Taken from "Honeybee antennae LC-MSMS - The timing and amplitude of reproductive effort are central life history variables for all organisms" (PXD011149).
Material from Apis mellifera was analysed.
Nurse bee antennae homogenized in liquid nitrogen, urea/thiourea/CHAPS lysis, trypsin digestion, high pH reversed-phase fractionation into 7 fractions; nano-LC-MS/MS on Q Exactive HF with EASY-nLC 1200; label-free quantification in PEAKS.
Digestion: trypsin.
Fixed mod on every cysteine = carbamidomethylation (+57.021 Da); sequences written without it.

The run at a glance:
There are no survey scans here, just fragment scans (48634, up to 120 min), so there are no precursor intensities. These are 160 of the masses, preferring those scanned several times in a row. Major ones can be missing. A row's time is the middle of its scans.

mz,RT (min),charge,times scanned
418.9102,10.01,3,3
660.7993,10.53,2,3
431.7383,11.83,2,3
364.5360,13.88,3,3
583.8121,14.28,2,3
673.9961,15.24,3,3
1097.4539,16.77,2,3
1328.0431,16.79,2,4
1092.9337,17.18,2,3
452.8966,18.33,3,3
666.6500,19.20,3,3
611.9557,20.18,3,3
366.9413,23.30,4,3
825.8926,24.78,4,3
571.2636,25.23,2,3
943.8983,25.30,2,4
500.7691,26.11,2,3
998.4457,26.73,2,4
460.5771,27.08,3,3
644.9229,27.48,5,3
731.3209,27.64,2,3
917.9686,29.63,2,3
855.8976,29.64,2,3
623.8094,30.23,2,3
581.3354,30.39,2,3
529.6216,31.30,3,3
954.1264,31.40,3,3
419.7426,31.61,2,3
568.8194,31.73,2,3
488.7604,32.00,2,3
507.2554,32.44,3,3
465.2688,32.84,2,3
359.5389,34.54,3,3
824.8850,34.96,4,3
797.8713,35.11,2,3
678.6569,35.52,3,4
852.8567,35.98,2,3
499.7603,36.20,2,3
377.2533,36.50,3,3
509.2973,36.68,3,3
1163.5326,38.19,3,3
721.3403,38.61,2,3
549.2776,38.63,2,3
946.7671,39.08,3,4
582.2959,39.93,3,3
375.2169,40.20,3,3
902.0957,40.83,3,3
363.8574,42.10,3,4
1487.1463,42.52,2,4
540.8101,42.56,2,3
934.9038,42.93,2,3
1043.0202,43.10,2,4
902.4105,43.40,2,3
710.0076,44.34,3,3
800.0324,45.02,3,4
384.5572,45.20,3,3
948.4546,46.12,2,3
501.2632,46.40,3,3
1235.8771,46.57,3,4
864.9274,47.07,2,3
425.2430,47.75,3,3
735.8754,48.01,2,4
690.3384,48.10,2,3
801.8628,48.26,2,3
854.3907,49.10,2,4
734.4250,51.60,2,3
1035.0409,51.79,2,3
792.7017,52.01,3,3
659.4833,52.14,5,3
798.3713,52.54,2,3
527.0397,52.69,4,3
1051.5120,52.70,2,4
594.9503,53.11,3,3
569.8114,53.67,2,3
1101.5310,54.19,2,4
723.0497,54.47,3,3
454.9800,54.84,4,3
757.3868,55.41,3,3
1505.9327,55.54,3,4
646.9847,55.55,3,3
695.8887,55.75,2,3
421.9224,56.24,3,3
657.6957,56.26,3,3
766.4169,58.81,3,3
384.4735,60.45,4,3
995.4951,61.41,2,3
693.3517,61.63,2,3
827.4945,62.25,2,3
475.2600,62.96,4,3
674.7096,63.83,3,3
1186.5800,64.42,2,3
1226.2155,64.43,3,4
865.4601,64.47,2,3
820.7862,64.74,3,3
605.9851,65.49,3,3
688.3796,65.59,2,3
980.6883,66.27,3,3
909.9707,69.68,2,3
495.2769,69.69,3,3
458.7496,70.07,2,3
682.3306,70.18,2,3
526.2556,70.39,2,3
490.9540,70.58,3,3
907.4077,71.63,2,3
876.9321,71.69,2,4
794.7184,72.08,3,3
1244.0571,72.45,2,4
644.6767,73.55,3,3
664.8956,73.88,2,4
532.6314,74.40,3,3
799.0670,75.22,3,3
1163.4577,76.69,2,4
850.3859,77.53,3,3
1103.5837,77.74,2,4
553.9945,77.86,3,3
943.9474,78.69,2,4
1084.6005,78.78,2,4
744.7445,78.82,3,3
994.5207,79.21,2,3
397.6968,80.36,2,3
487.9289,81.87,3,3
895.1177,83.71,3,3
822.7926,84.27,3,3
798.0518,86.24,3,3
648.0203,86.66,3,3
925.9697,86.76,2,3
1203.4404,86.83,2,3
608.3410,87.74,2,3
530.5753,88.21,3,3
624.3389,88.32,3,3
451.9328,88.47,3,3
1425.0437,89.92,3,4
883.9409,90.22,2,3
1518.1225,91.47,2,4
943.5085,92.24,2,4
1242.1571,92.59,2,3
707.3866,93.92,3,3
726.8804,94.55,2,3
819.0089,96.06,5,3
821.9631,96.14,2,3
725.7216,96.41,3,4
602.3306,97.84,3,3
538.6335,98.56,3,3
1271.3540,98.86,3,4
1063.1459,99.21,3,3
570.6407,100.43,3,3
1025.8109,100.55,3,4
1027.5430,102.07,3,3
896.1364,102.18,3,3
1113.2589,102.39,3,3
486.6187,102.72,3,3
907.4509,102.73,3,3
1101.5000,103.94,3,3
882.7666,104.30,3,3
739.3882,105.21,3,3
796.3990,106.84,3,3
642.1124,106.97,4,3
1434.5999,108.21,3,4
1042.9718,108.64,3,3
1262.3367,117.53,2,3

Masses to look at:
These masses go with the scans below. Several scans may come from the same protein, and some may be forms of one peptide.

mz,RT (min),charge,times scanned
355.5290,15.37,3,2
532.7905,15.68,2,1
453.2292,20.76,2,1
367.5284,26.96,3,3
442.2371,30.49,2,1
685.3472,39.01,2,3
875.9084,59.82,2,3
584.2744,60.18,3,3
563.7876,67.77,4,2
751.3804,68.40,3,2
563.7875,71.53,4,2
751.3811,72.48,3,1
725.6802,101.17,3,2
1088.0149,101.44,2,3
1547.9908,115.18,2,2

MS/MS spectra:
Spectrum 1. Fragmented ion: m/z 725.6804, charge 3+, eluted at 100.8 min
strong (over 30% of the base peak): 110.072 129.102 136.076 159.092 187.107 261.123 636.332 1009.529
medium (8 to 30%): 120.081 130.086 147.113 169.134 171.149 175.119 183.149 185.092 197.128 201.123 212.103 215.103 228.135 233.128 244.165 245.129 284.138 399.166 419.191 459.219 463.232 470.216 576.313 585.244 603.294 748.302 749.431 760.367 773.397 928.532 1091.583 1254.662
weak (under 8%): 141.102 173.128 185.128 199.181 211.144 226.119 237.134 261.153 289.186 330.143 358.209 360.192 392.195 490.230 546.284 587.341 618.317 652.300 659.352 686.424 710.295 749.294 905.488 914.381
Best match: DPWWYPSYAPYIPSYAAK
Confidence: 0.90
Alternatives: none close
Protein: Uncharacterized protein LOC409805 isoform X1 (LOC409805, A0A7M7GQ12)
Peak annotations:
129.102 → y1-H2O
130.086 → y1-NH3
136.076 → immonium Y
147.113 → y1
159.092 → immonium W
185.092 → a2
201.123 → y2-NH3
289.186 → y3
399.166 → b3
419.191 → internal PSYA
470.216 → internal PWW
490.230 → internal PSYAA
585.244 → b4
618.317 → y6-H2O
636.332 → y6
748.302 → b5
749.431 → y7
914.381 → b7-H2O
1009.529 → y9

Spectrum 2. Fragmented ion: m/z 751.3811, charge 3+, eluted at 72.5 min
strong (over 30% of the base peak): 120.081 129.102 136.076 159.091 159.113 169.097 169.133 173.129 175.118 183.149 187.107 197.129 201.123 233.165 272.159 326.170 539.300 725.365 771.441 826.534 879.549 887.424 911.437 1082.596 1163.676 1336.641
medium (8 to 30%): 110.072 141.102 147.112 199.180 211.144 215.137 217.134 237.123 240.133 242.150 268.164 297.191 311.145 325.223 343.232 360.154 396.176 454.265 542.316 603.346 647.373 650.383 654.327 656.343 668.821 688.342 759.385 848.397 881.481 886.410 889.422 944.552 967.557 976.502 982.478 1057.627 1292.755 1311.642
Best match: FIPAKPFDPEQAWADHLNR
Confidence: 0.90
Alternatives: none close
Protein: Uncharacterized protein LOC409805 isoform X1 (LOC409805, A0A7M7GQ12)
Peak annotations:
110.072 → immonium H
120.081 → immonium F
159.091 → immonium W
175.118 → y1
233.165 → a2
297.191 → internal PAK
360.154 → internal PFD
539.300 → y4
654.327 → y5
668.821 → y11²⁺
725.365 → y6
848.397 → y14²⁺
911.437 → y7
982.478 → y8
1336.641 → y11
Likely interfering peptide: TVAVPVEKPVPVTVPVKVPVPVPAPYPVK, 4+, precursor 751.46. Ions: y1 147.112, b2 201.123, b3 272.159, y3 343.232, y5 603.346, y7 771.441, y9 967.557, y11 1163.676

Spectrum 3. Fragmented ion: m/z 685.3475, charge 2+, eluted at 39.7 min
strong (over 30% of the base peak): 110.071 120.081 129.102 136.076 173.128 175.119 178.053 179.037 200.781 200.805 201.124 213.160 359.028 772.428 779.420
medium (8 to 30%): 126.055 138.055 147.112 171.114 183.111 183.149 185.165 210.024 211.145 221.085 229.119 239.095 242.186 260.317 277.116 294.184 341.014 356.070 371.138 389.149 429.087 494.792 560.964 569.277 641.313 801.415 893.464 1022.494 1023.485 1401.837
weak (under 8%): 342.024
Best match: SIFENPIHAADR
Confidence: 0.99
Alternatives: none close
Protein: Uncharacterized protein LOC409805 isoform X1 (LOC409805, A0A7M7GQ12)
Peak annotations:
110.071 → immonium H
120.081 → immonium F
173.128 → a2
175.119 → y1
183.111 → b2-H2O
201.124 → b2
569.277 → y5
779.420 → y7
801.415 → b7
893.464 → y8
1022.494 → y9

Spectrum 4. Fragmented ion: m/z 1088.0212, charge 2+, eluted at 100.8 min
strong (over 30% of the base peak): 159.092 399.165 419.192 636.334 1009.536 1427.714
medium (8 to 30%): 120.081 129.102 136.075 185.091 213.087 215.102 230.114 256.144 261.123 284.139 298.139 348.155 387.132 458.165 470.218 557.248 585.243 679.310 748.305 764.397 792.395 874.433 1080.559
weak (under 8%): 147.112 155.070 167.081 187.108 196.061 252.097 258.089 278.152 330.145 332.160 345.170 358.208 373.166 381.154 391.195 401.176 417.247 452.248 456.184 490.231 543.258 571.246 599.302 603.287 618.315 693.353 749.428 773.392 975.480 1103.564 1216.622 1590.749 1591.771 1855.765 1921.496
Same neutral mass as scan 1, in a different charge state and at about the same time. The peaks in common include scan 1's b3, b4, b5, y1, y6 and y9.
Best match: DPWWYPSYAPYIPSYAAK
Confidence: 0.90
Alternatives: none close
Protein: Uncharacterized protein LOC409805 isoform X1 (LOC409805, A0A7M7GQ12)
Peak annotations:
129.102 → y1-H2O
136.075 → immonium Y
147.112 → y1
159.092 → immonium W
185.091 → a2
213.087 → b2
256.144 → internal PW-CO
261.123 → internal YP
284.139 → internal PW
330.145 → internal YPS-H2O
332.160 → internal YAP
345.170 → internal WW-CO
348.155 → internal YPS
373.166 → internal WW
381.154 → b3-H2O
399.165 → b3
419.192 → internal PSYA
452.248 → y4
470.218 → internal PWW
490.231 → internal PSYAA
557.248 → a4
585.243 → b4
618.315 → y6-H2O
636.334 → y6
679.310 → internal PSYAPY
748.305 → b5
1009.536 → y9
1080.559 → y10
1427.714 → y13

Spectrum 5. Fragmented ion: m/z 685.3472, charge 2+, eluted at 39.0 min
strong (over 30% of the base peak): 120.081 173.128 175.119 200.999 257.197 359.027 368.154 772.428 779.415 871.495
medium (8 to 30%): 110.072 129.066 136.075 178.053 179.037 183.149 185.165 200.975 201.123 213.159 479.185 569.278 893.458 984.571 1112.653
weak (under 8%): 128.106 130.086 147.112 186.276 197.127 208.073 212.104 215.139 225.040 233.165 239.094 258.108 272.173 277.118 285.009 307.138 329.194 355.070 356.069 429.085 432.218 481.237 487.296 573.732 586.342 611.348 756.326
The same precursor as scan 3. Shared peaks include scan 3's b2, y1, y5, y7 and y8.
Best match: SIFENPIHAADR
Confidence: 0.99
Alternatives: none close
Protein: Uncharacterized protein LOC409805 isoform X1 (LOC409805, A0A7M7GQ12)
Peak annotations:
110.072 → immonium H
120.081 → immonium F
173.128 → a2
175.119 → y1
201.123 → b2
258.108 → internal AAD
432.218 → y4
569.278 → y5
779.415 → y7
893.458 → y8

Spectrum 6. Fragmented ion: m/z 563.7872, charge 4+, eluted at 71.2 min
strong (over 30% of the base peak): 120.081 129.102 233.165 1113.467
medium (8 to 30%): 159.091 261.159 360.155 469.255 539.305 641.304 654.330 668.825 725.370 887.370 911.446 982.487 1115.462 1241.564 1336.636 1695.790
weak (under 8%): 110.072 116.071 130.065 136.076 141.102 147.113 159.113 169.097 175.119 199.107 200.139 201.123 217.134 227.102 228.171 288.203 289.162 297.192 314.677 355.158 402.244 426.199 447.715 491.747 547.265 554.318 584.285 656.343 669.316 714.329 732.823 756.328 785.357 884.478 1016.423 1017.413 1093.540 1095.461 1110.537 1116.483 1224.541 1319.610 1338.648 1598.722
The same neutral mass as scan 2, in a different charge state. The peaks in common include scan 2's y1, y4, y5, y6, y7, y8, y11 and y11²⁺.
Best match: FIPAKPFDPEQAWADHLNR
Confidence: 0.99
Alternatives: none close
Protein: Uncharacterized protein LOC409805 isoform X1 (LOC409805, A0A7M7GQ12)
Peak annotations:
110.072 → immonium H
120.081 → immonium F
141.102 → internal PA-CO
159.091 → immonium W
169.097 → internal PA
175.119 → y1
199.107 → internal PE-CO
200.139 → internal AK
227.102 → internal PE
233.165 → a2
261.159 → b2
289.162 → y2
297.192 → internal PAK
355.158 → internal PEQ
360.155 → internal PFD
402.244 → y3
426.199 → internal PEQA
447.715 → y7-NH3²⁺
491.747 → y8²⁺
539.305 → y4
547.265 → y9-NH3²⁺
654.330 → y5
656.343 → internal PAKPFD
668.825 → y11²⁺
725.370 → y6
911.446 → y7
982.487 → y8
1110.537 → y9
1319.610 → y11-NH3
1336.636 → y11
1598.722 → y13
1695.790 → y14
Likely interfering peptide: FLSVKPEMDGDFFR, 3+, precursor 563.28. Ions: y3 469.255, y4 584.285, y5 641.304, y6 756.328, y7 887.370, y9 1113.467, y10 1241.564

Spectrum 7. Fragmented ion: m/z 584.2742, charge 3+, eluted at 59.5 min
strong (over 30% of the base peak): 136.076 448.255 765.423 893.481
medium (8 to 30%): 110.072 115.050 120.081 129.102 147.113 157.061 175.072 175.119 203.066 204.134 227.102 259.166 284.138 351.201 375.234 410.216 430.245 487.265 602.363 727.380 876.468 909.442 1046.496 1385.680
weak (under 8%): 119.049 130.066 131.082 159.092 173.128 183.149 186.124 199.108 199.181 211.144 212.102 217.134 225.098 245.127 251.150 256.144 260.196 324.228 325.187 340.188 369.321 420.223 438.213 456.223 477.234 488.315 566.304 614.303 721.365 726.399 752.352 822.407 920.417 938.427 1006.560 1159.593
Best match: SDYPELHSTSWPFGK
Confidence: 0.99
Alternatives: none close
Protein: Uncharacterized protein LOC409805 isoform X1 (LOC409805, A0A7M7GQ12)
Peak annotations:
110.072 → immonium H
120.081 → immonium F
129.102 → y1-H2O
136.076 → immonium Y
147.113 → y1
159.092 → immonium W
175.072 → a2
186.124 → y2-H2O
199.108 → internal PE-CO
203.066 → b2
204.134 → y2
217.134 → internal PF-CO
225.098 → internal HS
227.102 → internal PE
245.127 → internal PF
251.150 → internal LH
256.144 → internal WP-CO
284.138 → internal WP
340.188 → internal PEL
351.201 → y3
430.245 → y4-H2O
448.255 → y4
721.365 → y6
822.407 → y7
909.442 → y8
1046.496 → y9
1159.593 → y10
1385.680 → y12

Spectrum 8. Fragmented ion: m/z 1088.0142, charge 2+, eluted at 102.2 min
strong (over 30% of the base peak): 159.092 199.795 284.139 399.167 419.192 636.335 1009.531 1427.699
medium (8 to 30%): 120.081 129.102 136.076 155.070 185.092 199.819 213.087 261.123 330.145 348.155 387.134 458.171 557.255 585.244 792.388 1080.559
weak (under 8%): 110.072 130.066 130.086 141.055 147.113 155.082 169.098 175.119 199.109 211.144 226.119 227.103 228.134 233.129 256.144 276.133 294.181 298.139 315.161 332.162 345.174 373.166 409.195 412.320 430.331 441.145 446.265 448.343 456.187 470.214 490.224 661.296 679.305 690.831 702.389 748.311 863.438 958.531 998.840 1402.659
The same neutral mass as scan 1, in a different charge state. Recurring here: that scan's b3, b4, b5, y1, y6 and y9.
Best match: DPWWYPSYAPYIPSYAAK
Confidence: 0.90
Alternatives: none close
Protein: Uncharacterized protein LOC409805 isoform X1 (LOC409805, A0A7M7GQ12)
Peak annotations:
129.102 → y1-H2O
130.086 → y1-NH3
136.076 → immonium Y
147.113 → y1
159.092 → immonium W
169.098 → internal AP
185.092 → a2
211.144 → internal IP
213.087 → b2
233.129 → internal YP-CO
256.144 → internal PW-CO
261.123 → internal YP
284.139 → internal PW
330.145 → internal YPS-H2O
332.162 → internal YAP
348.155 → internal YPS
373.166 → internal WW
399.167 → b3
419.192 → internal PSYA
585.244 → b4
636.335 → y6
679.305 → internal PSYAPY
748.311 → b5
1009.531 → y9
1080.559 → y10
1427.699 → y13

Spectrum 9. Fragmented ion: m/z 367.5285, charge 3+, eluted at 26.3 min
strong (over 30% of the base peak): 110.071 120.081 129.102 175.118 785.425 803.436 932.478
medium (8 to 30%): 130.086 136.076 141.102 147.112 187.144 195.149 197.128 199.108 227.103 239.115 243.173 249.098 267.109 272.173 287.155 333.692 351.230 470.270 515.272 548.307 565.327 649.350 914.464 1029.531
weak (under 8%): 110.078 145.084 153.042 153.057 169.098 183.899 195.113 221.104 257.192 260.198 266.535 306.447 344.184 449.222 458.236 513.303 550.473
Best match: APEHTHRPR
Confidence: 0.99
Alternatives: none close
Protein: Uncharacterized protein LOC409805 isoform X1 (LOC409805, A0A7M7GQ12)
Peak annotations:
110.071 → immonium H
141.102 → a2
169.098 → b2
175.118 → y1
199.108 → internal PE-CO
221.104 → internal HT-H2O
227.103 → internal PE
239.115 → internal HT
249.098 → internal EH-H2O
267.109 → internal EH
272.173 → y2
333.692 → y5²⁺
515.272 → y8²⁺
548.307 → y4-NH3
565.327 → y4
649.350 → y5-NH3
785.425 → y6-H2O
803.436 → y6
914.464 → y7-H2O
932.478 → y7
1029.531 → y8

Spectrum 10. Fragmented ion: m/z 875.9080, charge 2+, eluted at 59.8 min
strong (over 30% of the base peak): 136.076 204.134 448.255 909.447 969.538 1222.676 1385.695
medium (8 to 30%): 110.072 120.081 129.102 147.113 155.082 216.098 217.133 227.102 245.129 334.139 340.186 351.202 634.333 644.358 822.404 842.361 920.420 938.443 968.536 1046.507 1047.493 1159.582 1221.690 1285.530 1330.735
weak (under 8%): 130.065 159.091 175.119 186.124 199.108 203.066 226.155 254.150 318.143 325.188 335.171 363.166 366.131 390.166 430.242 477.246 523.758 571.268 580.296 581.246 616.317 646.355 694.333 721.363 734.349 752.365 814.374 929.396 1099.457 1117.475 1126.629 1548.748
The same neutral mass as scan 7, in a different charge state and at about the same time. Recurring here: scan 7's y3, y4, y6, y7, y8, y9, y10 and y12.
Best match: SDYPELHSTSWPFGK
Confidence: 0.99
Alternatives: none close
Protein: Uncharacterized protein LOC409805 isoform X1 (LOC409805, A0A7M7GQ12)
Peak annotations:
110.072 → immonium H
120.081 → immonium F
129.102 → y1-H2O
136.076 → immonium Y
147.113 → y1
159.091 → immonium W
186.124 → y2-H2O
199.108 → internal PE-CO
203.066 → b2
204.134 → y2
217.133 → internal PF-CO
227.102 → internal PE
245.129 → internal PF
340.186 → internal PEL
351.202 → y3
366.131 → b3
390.166 → internal YPE
430.242 → y4-H2O
448.255 → y4
477.246 → internal PELH
523.758 → y9²⁺
580.296 → y10²⁺
634.333 → y5
721.363 → y6
814.374 → a7
822.404 → y7
842.361 → b7
909.447 → y8
929.396 → b8
1046.507 → y9
1099.457 → b10-H2O
1117.475 → b10
1159.582 → y10
1285.530 → b11-H2O
1385.695 → y12
1548.748 → y13

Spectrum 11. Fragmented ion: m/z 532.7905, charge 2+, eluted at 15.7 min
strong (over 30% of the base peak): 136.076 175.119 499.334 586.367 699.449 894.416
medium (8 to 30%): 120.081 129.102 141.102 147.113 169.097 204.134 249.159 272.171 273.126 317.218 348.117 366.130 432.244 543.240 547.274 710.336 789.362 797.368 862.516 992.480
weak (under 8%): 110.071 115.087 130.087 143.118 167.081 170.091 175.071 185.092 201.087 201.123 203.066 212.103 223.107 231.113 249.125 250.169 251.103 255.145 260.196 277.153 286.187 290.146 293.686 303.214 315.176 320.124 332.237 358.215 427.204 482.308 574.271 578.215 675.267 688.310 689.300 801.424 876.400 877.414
Best match: DSYLSPVKR
Confidence: 0.99
Alternatives: none close
Protein: Uncharacterized protein LOC409805 isoform X1 (LOC409805, A0A7M7GQ12)
Peak annotations:
136.076 → immonium Y
167.081 → internal SP-H2O
175.071 → a2
175.119 → y1
185.092 → internal SP
201.123 → internal LS
203.066 → b2
223.107 → internal SY-CO
249.159 → internal YL-CO
250.169 → y4²⁺
251.103 → internal SY
277.153 → internal YL
286.187 → y2-NH3
293.686 → y5²⁺
303.214 → y2
348.117 → b3-H2O
366.130 → b3
482.308 → y4-NH3
499.334 → y4
586.367 → y5
699.449 → y6
862.516 → y7

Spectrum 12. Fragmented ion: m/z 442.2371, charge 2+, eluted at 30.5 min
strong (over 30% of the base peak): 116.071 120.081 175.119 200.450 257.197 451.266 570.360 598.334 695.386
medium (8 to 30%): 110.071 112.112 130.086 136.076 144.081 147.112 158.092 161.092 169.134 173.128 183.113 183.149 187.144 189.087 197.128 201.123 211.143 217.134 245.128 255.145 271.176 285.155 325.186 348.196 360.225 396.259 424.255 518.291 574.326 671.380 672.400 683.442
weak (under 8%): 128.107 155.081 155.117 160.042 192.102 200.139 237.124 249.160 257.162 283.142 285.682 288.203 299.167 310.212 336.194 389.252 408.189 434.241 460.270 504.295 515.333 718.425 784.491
Best match: STPFYLR
Confidence: 0.99
Alternatives: none close
Protein: Uncharacterized protein LOC409805 isoform X1 (LOC409805, A0A7M7GQ12)
Peak annotations:
120.081 → immonium F
136.076 → immonium Y
158.092 → y1-NH3
161.092 → a2
175.119 → y1
189.087 → b2
271.176 → y2-NH3
288.203 → y2
348.196 → y5²⁺
408.189 → internal PFY
434.241 → y3-NH3
451.266 → y3
598.334 → y4
695.386 → y5
Likely interfering peptide: VTLPLNVK, 2+, precursor 442.28. Ions: y1 147.112, b2 201.123, y3 360.225, y5 570.360, y6 683.442, y7 784.491

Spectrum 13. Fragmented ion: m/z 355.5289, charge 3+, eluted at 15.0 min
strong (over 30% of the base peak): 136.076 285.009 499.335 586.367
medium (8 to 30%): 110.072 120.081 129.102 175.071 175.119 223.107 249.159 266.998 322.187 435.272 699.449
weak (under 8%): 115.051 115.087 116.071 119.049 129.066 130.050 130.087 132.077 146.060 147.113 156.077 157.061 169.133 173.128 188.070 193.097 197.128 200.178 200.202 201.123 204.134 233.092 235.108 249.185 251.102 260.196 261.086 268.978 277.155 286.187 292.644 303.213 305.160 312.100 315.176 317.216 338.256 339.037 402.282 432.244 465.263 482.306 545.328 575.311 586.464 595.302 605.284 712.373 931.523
Same neutral mass as scan 11, in a different charge state. The peaks in common include scan 11's y1, y2, y4, y5 and y6.
Best match: DSYLSPVKR
Confidence: 0.99
Alternatives: none close
Protein: Uncharacterized protein LOC409805 isoform X1 (LOC409805, A0A7M7GQ12)
Peak annotations:
136.076 → immonium Y
175.071 → a2
175.119 → y1
286.187 → y2-NH3
303.213 → y2
402.282 → y3
482.306 → y4-NH3
499.335 → y4
586.367 → y5
699.449 → y6

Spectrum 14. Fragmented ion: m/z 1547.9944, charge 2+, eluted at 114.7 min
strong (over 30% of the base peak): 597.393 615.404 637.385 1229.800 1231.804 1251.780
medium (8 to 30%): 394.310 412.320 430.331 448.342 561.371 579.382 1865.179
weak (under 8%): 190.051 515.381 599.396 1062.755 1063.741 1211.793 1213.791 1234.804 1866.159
Best match: unassigned

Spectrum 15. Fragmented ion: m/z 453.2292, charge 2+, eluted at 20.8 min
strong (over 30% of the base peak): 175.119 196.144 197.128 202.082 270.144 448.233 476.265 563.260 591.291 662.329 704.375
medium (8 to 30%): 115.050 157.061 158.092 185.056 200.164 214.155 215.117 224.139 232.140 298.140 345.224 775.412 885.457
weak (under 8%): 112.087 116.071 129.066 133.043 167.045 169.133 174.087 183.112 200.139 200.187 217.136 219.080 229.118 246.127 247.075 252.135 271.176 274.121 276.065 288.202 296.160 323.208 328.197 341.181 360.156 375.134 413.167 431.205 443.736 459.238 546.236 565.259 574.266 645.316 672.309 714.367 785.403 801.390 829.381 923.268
Best match: SNLDMIGR
Confidence: 0.99
Alternatives: none close
Protein: Uncharacterized protein LOC409805 isoform X1 (LOC409805, A0A7M7GQ12)
Peak annotations:
112.087 → immonium R-NH3
158.092 → y1-NH3
174.087 → a2
175.119 → y1
185.056 → b2-NH3
202.082 → b2
215.117 → y2-NH3
219.080 → internal DM-CO
229.118 → internal LD
232.140 → y2
247.075 → internal DM
298.140 → b3-NH3
328.197 → y3-NH3
345.224 → y3
360.156 → internal LDM
413.167 → b4-NH3
459.238 → y4-NH3
476.265 → y4
574.266 → y5-NH3
591.291 → y5
704.375 → y6
801.390 → y7-NH3

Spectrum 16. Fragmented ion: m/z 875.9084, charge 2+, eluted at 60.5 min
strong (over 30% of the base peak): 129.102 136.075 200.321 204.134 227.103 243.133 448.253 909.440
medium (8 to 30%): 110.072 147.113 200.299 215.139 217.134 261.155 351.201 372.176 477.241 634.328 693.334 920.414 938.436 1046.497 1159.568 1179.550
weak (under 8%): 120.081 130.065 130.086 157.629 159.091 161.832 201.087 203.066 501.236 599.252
The same precursor as scan 10. Shared peaks include scan 10's y1, y2, y3, y4, y5, y8, y9 and y10.
Best match: SDYPELHSTSWPFGK
Confidence: 0.99
Alternatives: none close
Protein: Uncharacterized protein LOC409805 isoform X1 (LOC409805, A0A7M7GQ12)
Peak annotations:
110.072 → immonium H
120.081 → immonium F
129.102 → y1-H2O
130.086 → y1-NH3
136.075 → immonium Y
147.113 → y1
159.091 → immonium W
203.066 → b2
204.134 → y2
215.139 → internal EL-CO
227.103 → internal PE
243.133 → internal EL
351.201 → y3
448.253 → y4
477.241 → internal PELH
634.328 → y5
693.334 → y12²⁺
909.440 → y8
1046.497 → y9
1159.568 → y10

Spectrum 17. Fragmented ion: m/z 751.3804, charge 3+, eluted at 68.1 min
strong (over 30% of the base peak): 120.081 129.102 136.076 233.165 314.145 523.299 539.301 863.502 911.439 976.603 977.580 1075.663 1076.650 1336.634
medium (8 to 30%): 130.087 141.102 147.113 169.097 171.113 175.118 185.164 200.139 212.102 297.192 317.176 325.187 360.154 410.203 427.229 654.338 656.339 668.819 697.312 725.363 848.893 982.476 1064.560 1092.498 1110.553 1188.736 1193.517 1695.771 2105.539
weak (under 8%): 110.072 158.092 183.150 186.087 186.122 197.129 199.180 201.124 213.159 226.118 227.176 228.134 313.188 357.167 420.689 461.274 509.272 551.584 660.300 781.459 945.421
The same neutral mass as scan 6, at another charge, but 3 min earlier. The peaks in common include that scan's y4, y6, y7, y8, y9, y11, y11²⁺ and y14.
Best match: FIPAKPFDPEQAWADHLNR
Confidence: 0.99
Alternatives: none close
Protein: Uncharacterized protein LOC409805 isoform X1 (LOC409805, A0A7M7GQ12)
Peak annotations:
110.072 → immonium H
120.081 → immonium F
158.092 → y1-NH3
175.118 → y1
233.165 → a2
297.192 → internal PAK
360.154 → internal PFD
539.301 → y4
656.339 → internal PAKPFD
660.300 → y11-NH3²⁺
668.819 → y11²⁺
725.363 → y6
848.893 → b15-NH3²⁺
911.439 → y7
982.476 → y8
1110.553 → y9
1336.634 → y11
1695.771 → y14
Likely interfering peptide: NAQLVILNLPGPPR, 2+, precursor 751.45. Ions: b2 186.087, b3 314.145, b4 427.229, y8 863.502, y11 1188.736

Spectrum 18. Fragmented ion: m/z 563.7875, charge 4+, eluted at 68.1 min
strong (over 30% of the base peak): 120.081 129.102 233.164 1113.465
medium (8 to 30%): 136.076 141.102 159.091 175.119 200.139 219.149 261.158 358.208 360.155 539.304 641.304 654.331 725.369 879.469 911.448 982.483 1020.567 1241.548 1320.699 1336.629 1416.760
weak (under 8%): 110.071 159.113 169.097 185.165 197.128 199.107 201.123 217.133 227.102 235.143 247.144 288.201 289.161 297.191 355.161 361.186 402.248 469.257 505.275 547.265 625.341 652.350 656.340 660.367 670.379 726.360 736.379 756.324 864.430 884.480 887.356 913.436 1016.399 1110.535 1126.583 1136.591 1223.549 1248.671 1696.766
The same neutral mass as scan 2, in a different charge state, but 4 min earlier. Recurring here: scan 2's y1, y4, y5, y6, y7, y8 and y11.
Best match: FIPAKPFDPEQAWADHLNR
Confidence: 0.99
Alternatives: none close
Protein: Uncharacterized protein LOC409805 isoform X1 (LOC409805, A0A7M7GQ12)
Peak annotations:
110.071 → immonium H
120.081 → immonium F
141.102 → internal PA-CO
159.091 → immonium W
169.097 → internal PA
175.119 → y1
199.107 → internal PE-CO
200.139 → internal AK
227.102 → internal PE
233.164 → a2
261.158 → b2
289.161 → y2
297.191 → internal PAK
355.161 → internal PEQ
358.208 → b3
360.155 → internal PFD
402.248 → y3
539.304 → y4
547.265 → y9-NH3²⁺
654.331 → y5
656.340 → internal PAKPFD
725.369 → y6
911.448 → y7
982.483 → y8
1110.535 → y9
1336.629 → y11

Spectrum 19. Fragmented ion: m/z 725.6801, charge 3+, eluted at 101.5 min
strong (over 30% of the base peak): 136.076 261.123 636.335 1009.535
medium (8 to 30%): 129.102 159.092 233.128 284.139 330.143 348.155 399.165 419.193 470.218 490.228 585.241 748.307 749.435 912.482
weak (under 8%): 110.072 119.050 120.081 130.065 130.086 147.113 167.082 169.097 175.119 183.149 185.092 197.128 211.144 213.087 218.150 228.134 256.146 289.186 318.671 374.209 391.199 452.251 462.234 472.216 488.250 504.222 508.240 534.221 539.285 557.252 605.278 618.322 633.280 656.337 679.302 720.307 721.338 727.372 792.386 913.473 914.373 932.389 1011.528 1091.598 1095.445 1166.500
The same precursor as scan 1. Recurring here: that scan's b3, b4, b5, y1, y3, y6 and y9.
Best match: DPWWYPSYAPYIPSYAAK
Confidence: 0.99
Alternatives: none close
Protein: Uncharacterized protein LOC409805 isoform X1 (LOC409805, A0A7M7GQ12)
Peak annotations:
129.102 → y1-H2O
130.086 → y1-NH3
136.076 → immonium Y
147.113 → y1
159.092 → immonium W
169.097 → internal AP
183.149 → internal IP-CO
185.092 → a2
211.144 → internal IP
213.087 → b2
218.150 → y2
233.128 → internal YP-CO
256.146 → internal PW-CO
261.123 → internal YP
284.139 → internal PW
289.186 → y3
318.671 → y6²⁺
330.143 → internal YPS-H2O
348.155 → internal YPS
374.209 → internal PYI
399.165 → b3
419.193 → internal PSYA
452.251 → y4
470.218 → internal PWW
490.228 → internal PSYAA
539.285 → y5
557.252 → a4
585.241 → b4
618.322 → y6-H2O
633.280 → internal PWWY
636.335 → y6
748.307 → b5
912.482 → y8
914.373 → b7-H2O
932.389 → b7
1009.535 → y9
1095.445 → b8
1166.500 → b9

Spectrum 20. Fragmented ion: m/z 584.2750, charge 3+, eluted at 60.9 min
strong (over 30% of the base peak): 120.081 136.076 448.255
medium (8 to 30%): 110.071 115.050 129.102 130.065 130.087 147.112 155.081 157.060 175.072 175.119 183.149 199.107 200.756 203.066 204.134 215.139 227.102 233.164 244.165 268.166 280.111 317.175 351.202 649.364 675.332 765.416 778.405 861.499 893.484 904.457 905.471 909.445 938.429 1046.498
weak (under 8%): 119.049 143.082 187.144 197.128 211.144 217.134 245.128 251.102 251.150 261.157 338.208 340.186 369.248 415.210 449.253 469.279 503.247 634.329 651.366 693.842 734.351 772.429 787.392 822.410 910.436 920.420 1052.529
The same neutral mass as scan 16, in a different charge state and at about the same time. The peaks in common include scan 16's b2, y1, y2, y3, y4, y5, y8 and y9.
Best match: SDYPELHSTSWPFGK
Confidence: 0.99
Alternatives: none close
Protein: Uncharacterized protein LOC409805 isoform X1 (LOC409805, A0A7M7GQ12)
Peak annotations:
110.071 → immonium H
120.081 → immonium F
129.102 → y1-H2O
130.087 → y1-NH3
136.076 → immonium Y
147.112 → y1
175.072 → a2
203.066 → b2
204.134 → y2
340.186 → internal PEL
351.202 → y3
448.255 → y4
503.247 → internal YPEL
634.329 → y5
822.410 → y7
909.445 → y8
1046.498 → y9

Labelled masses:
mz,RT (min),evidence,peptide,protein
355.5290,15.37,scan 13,DSYLSPVKR,Uncharacterized protein LOC409805 isoform X1 (A0A7M7GQ12)
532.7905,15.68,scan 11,DSYLSPVKR,Uncharacterized protein LOC409805 isoform X1 (A0A7M7GQ12)
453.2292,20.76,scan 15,SNLDMIGR,Uncharacterized protein LOC409805 isoform X1 (A0A7M7GQ12)
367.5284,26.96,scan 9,APEHTHRPR,Uncharacterized protein LOC409805 isoform X1 (A0A7M7GQ12)
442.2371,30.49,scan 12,STPFYLR,Uncharacterized protein LOC409805 isoform X1 (A0A7M7GQ12)
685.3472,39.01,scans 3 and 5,SIFENPIHAADR,Uncharacterized protein LOC409805 isoform X1 (A0A7M7GQ12)
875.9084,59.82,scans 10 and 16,SDYPELHSTSWPFGK,Uncharacterized protein LOC409805 isoform X1 (A0A7M7GQ12)
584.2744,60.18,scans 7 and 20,SDYPELHSTSWPFGK,Uncharacterized protein LOC409805 isoform X1 (A0A7M7GQ12)
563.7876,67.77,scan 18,FIPAKPFDPEQAWADHLNR,Uncharacterized protein LOC409805 isoform X1 (A0A7M7GQ12)
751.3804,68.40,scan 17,FIPAKPFDPEQAWADHLNR,Uncharacterized protein LOC409805 isoform X1 (A0A7M7GQ12)
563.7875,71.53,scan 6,FIPAKPFDPEQAWADHLNR,Uncharacterized protein LOC409805 isoform X1 (A0A7M7GQ12)
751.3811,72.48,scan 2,FIPAKPFDPEQAWADHLNR,Uncharacterized protein LOC409805 isoform X1 (A0A7M7GQ12)
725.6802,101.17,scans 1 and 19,DPWWYPSYAPYIPSYAAK,Uncharacterized protein LOC409805 isoform X1 (A0A7M7GQ12)
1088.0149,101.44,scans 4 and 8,DPWWYPSYAPYIPSYAAK,Uncharacterized protein LOC409805 isoform X1 (A0A7M7GQ12)
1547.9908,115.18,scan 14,unlabelled,-

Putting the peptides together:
- Scans 1, 2, 3, 4, 5, 6, 7, 8, 9, 10, 11, 12, 13, 15, 16, 17, 18, 19 and 20: 8 peptides of Uncharacterized protein LOC409805 isoform X1 (LOC409805, A0A7M7GQ12). These scans cover residues 7-14, 40-48, 53-79, 113-131 and 203-236 of its 275 residues.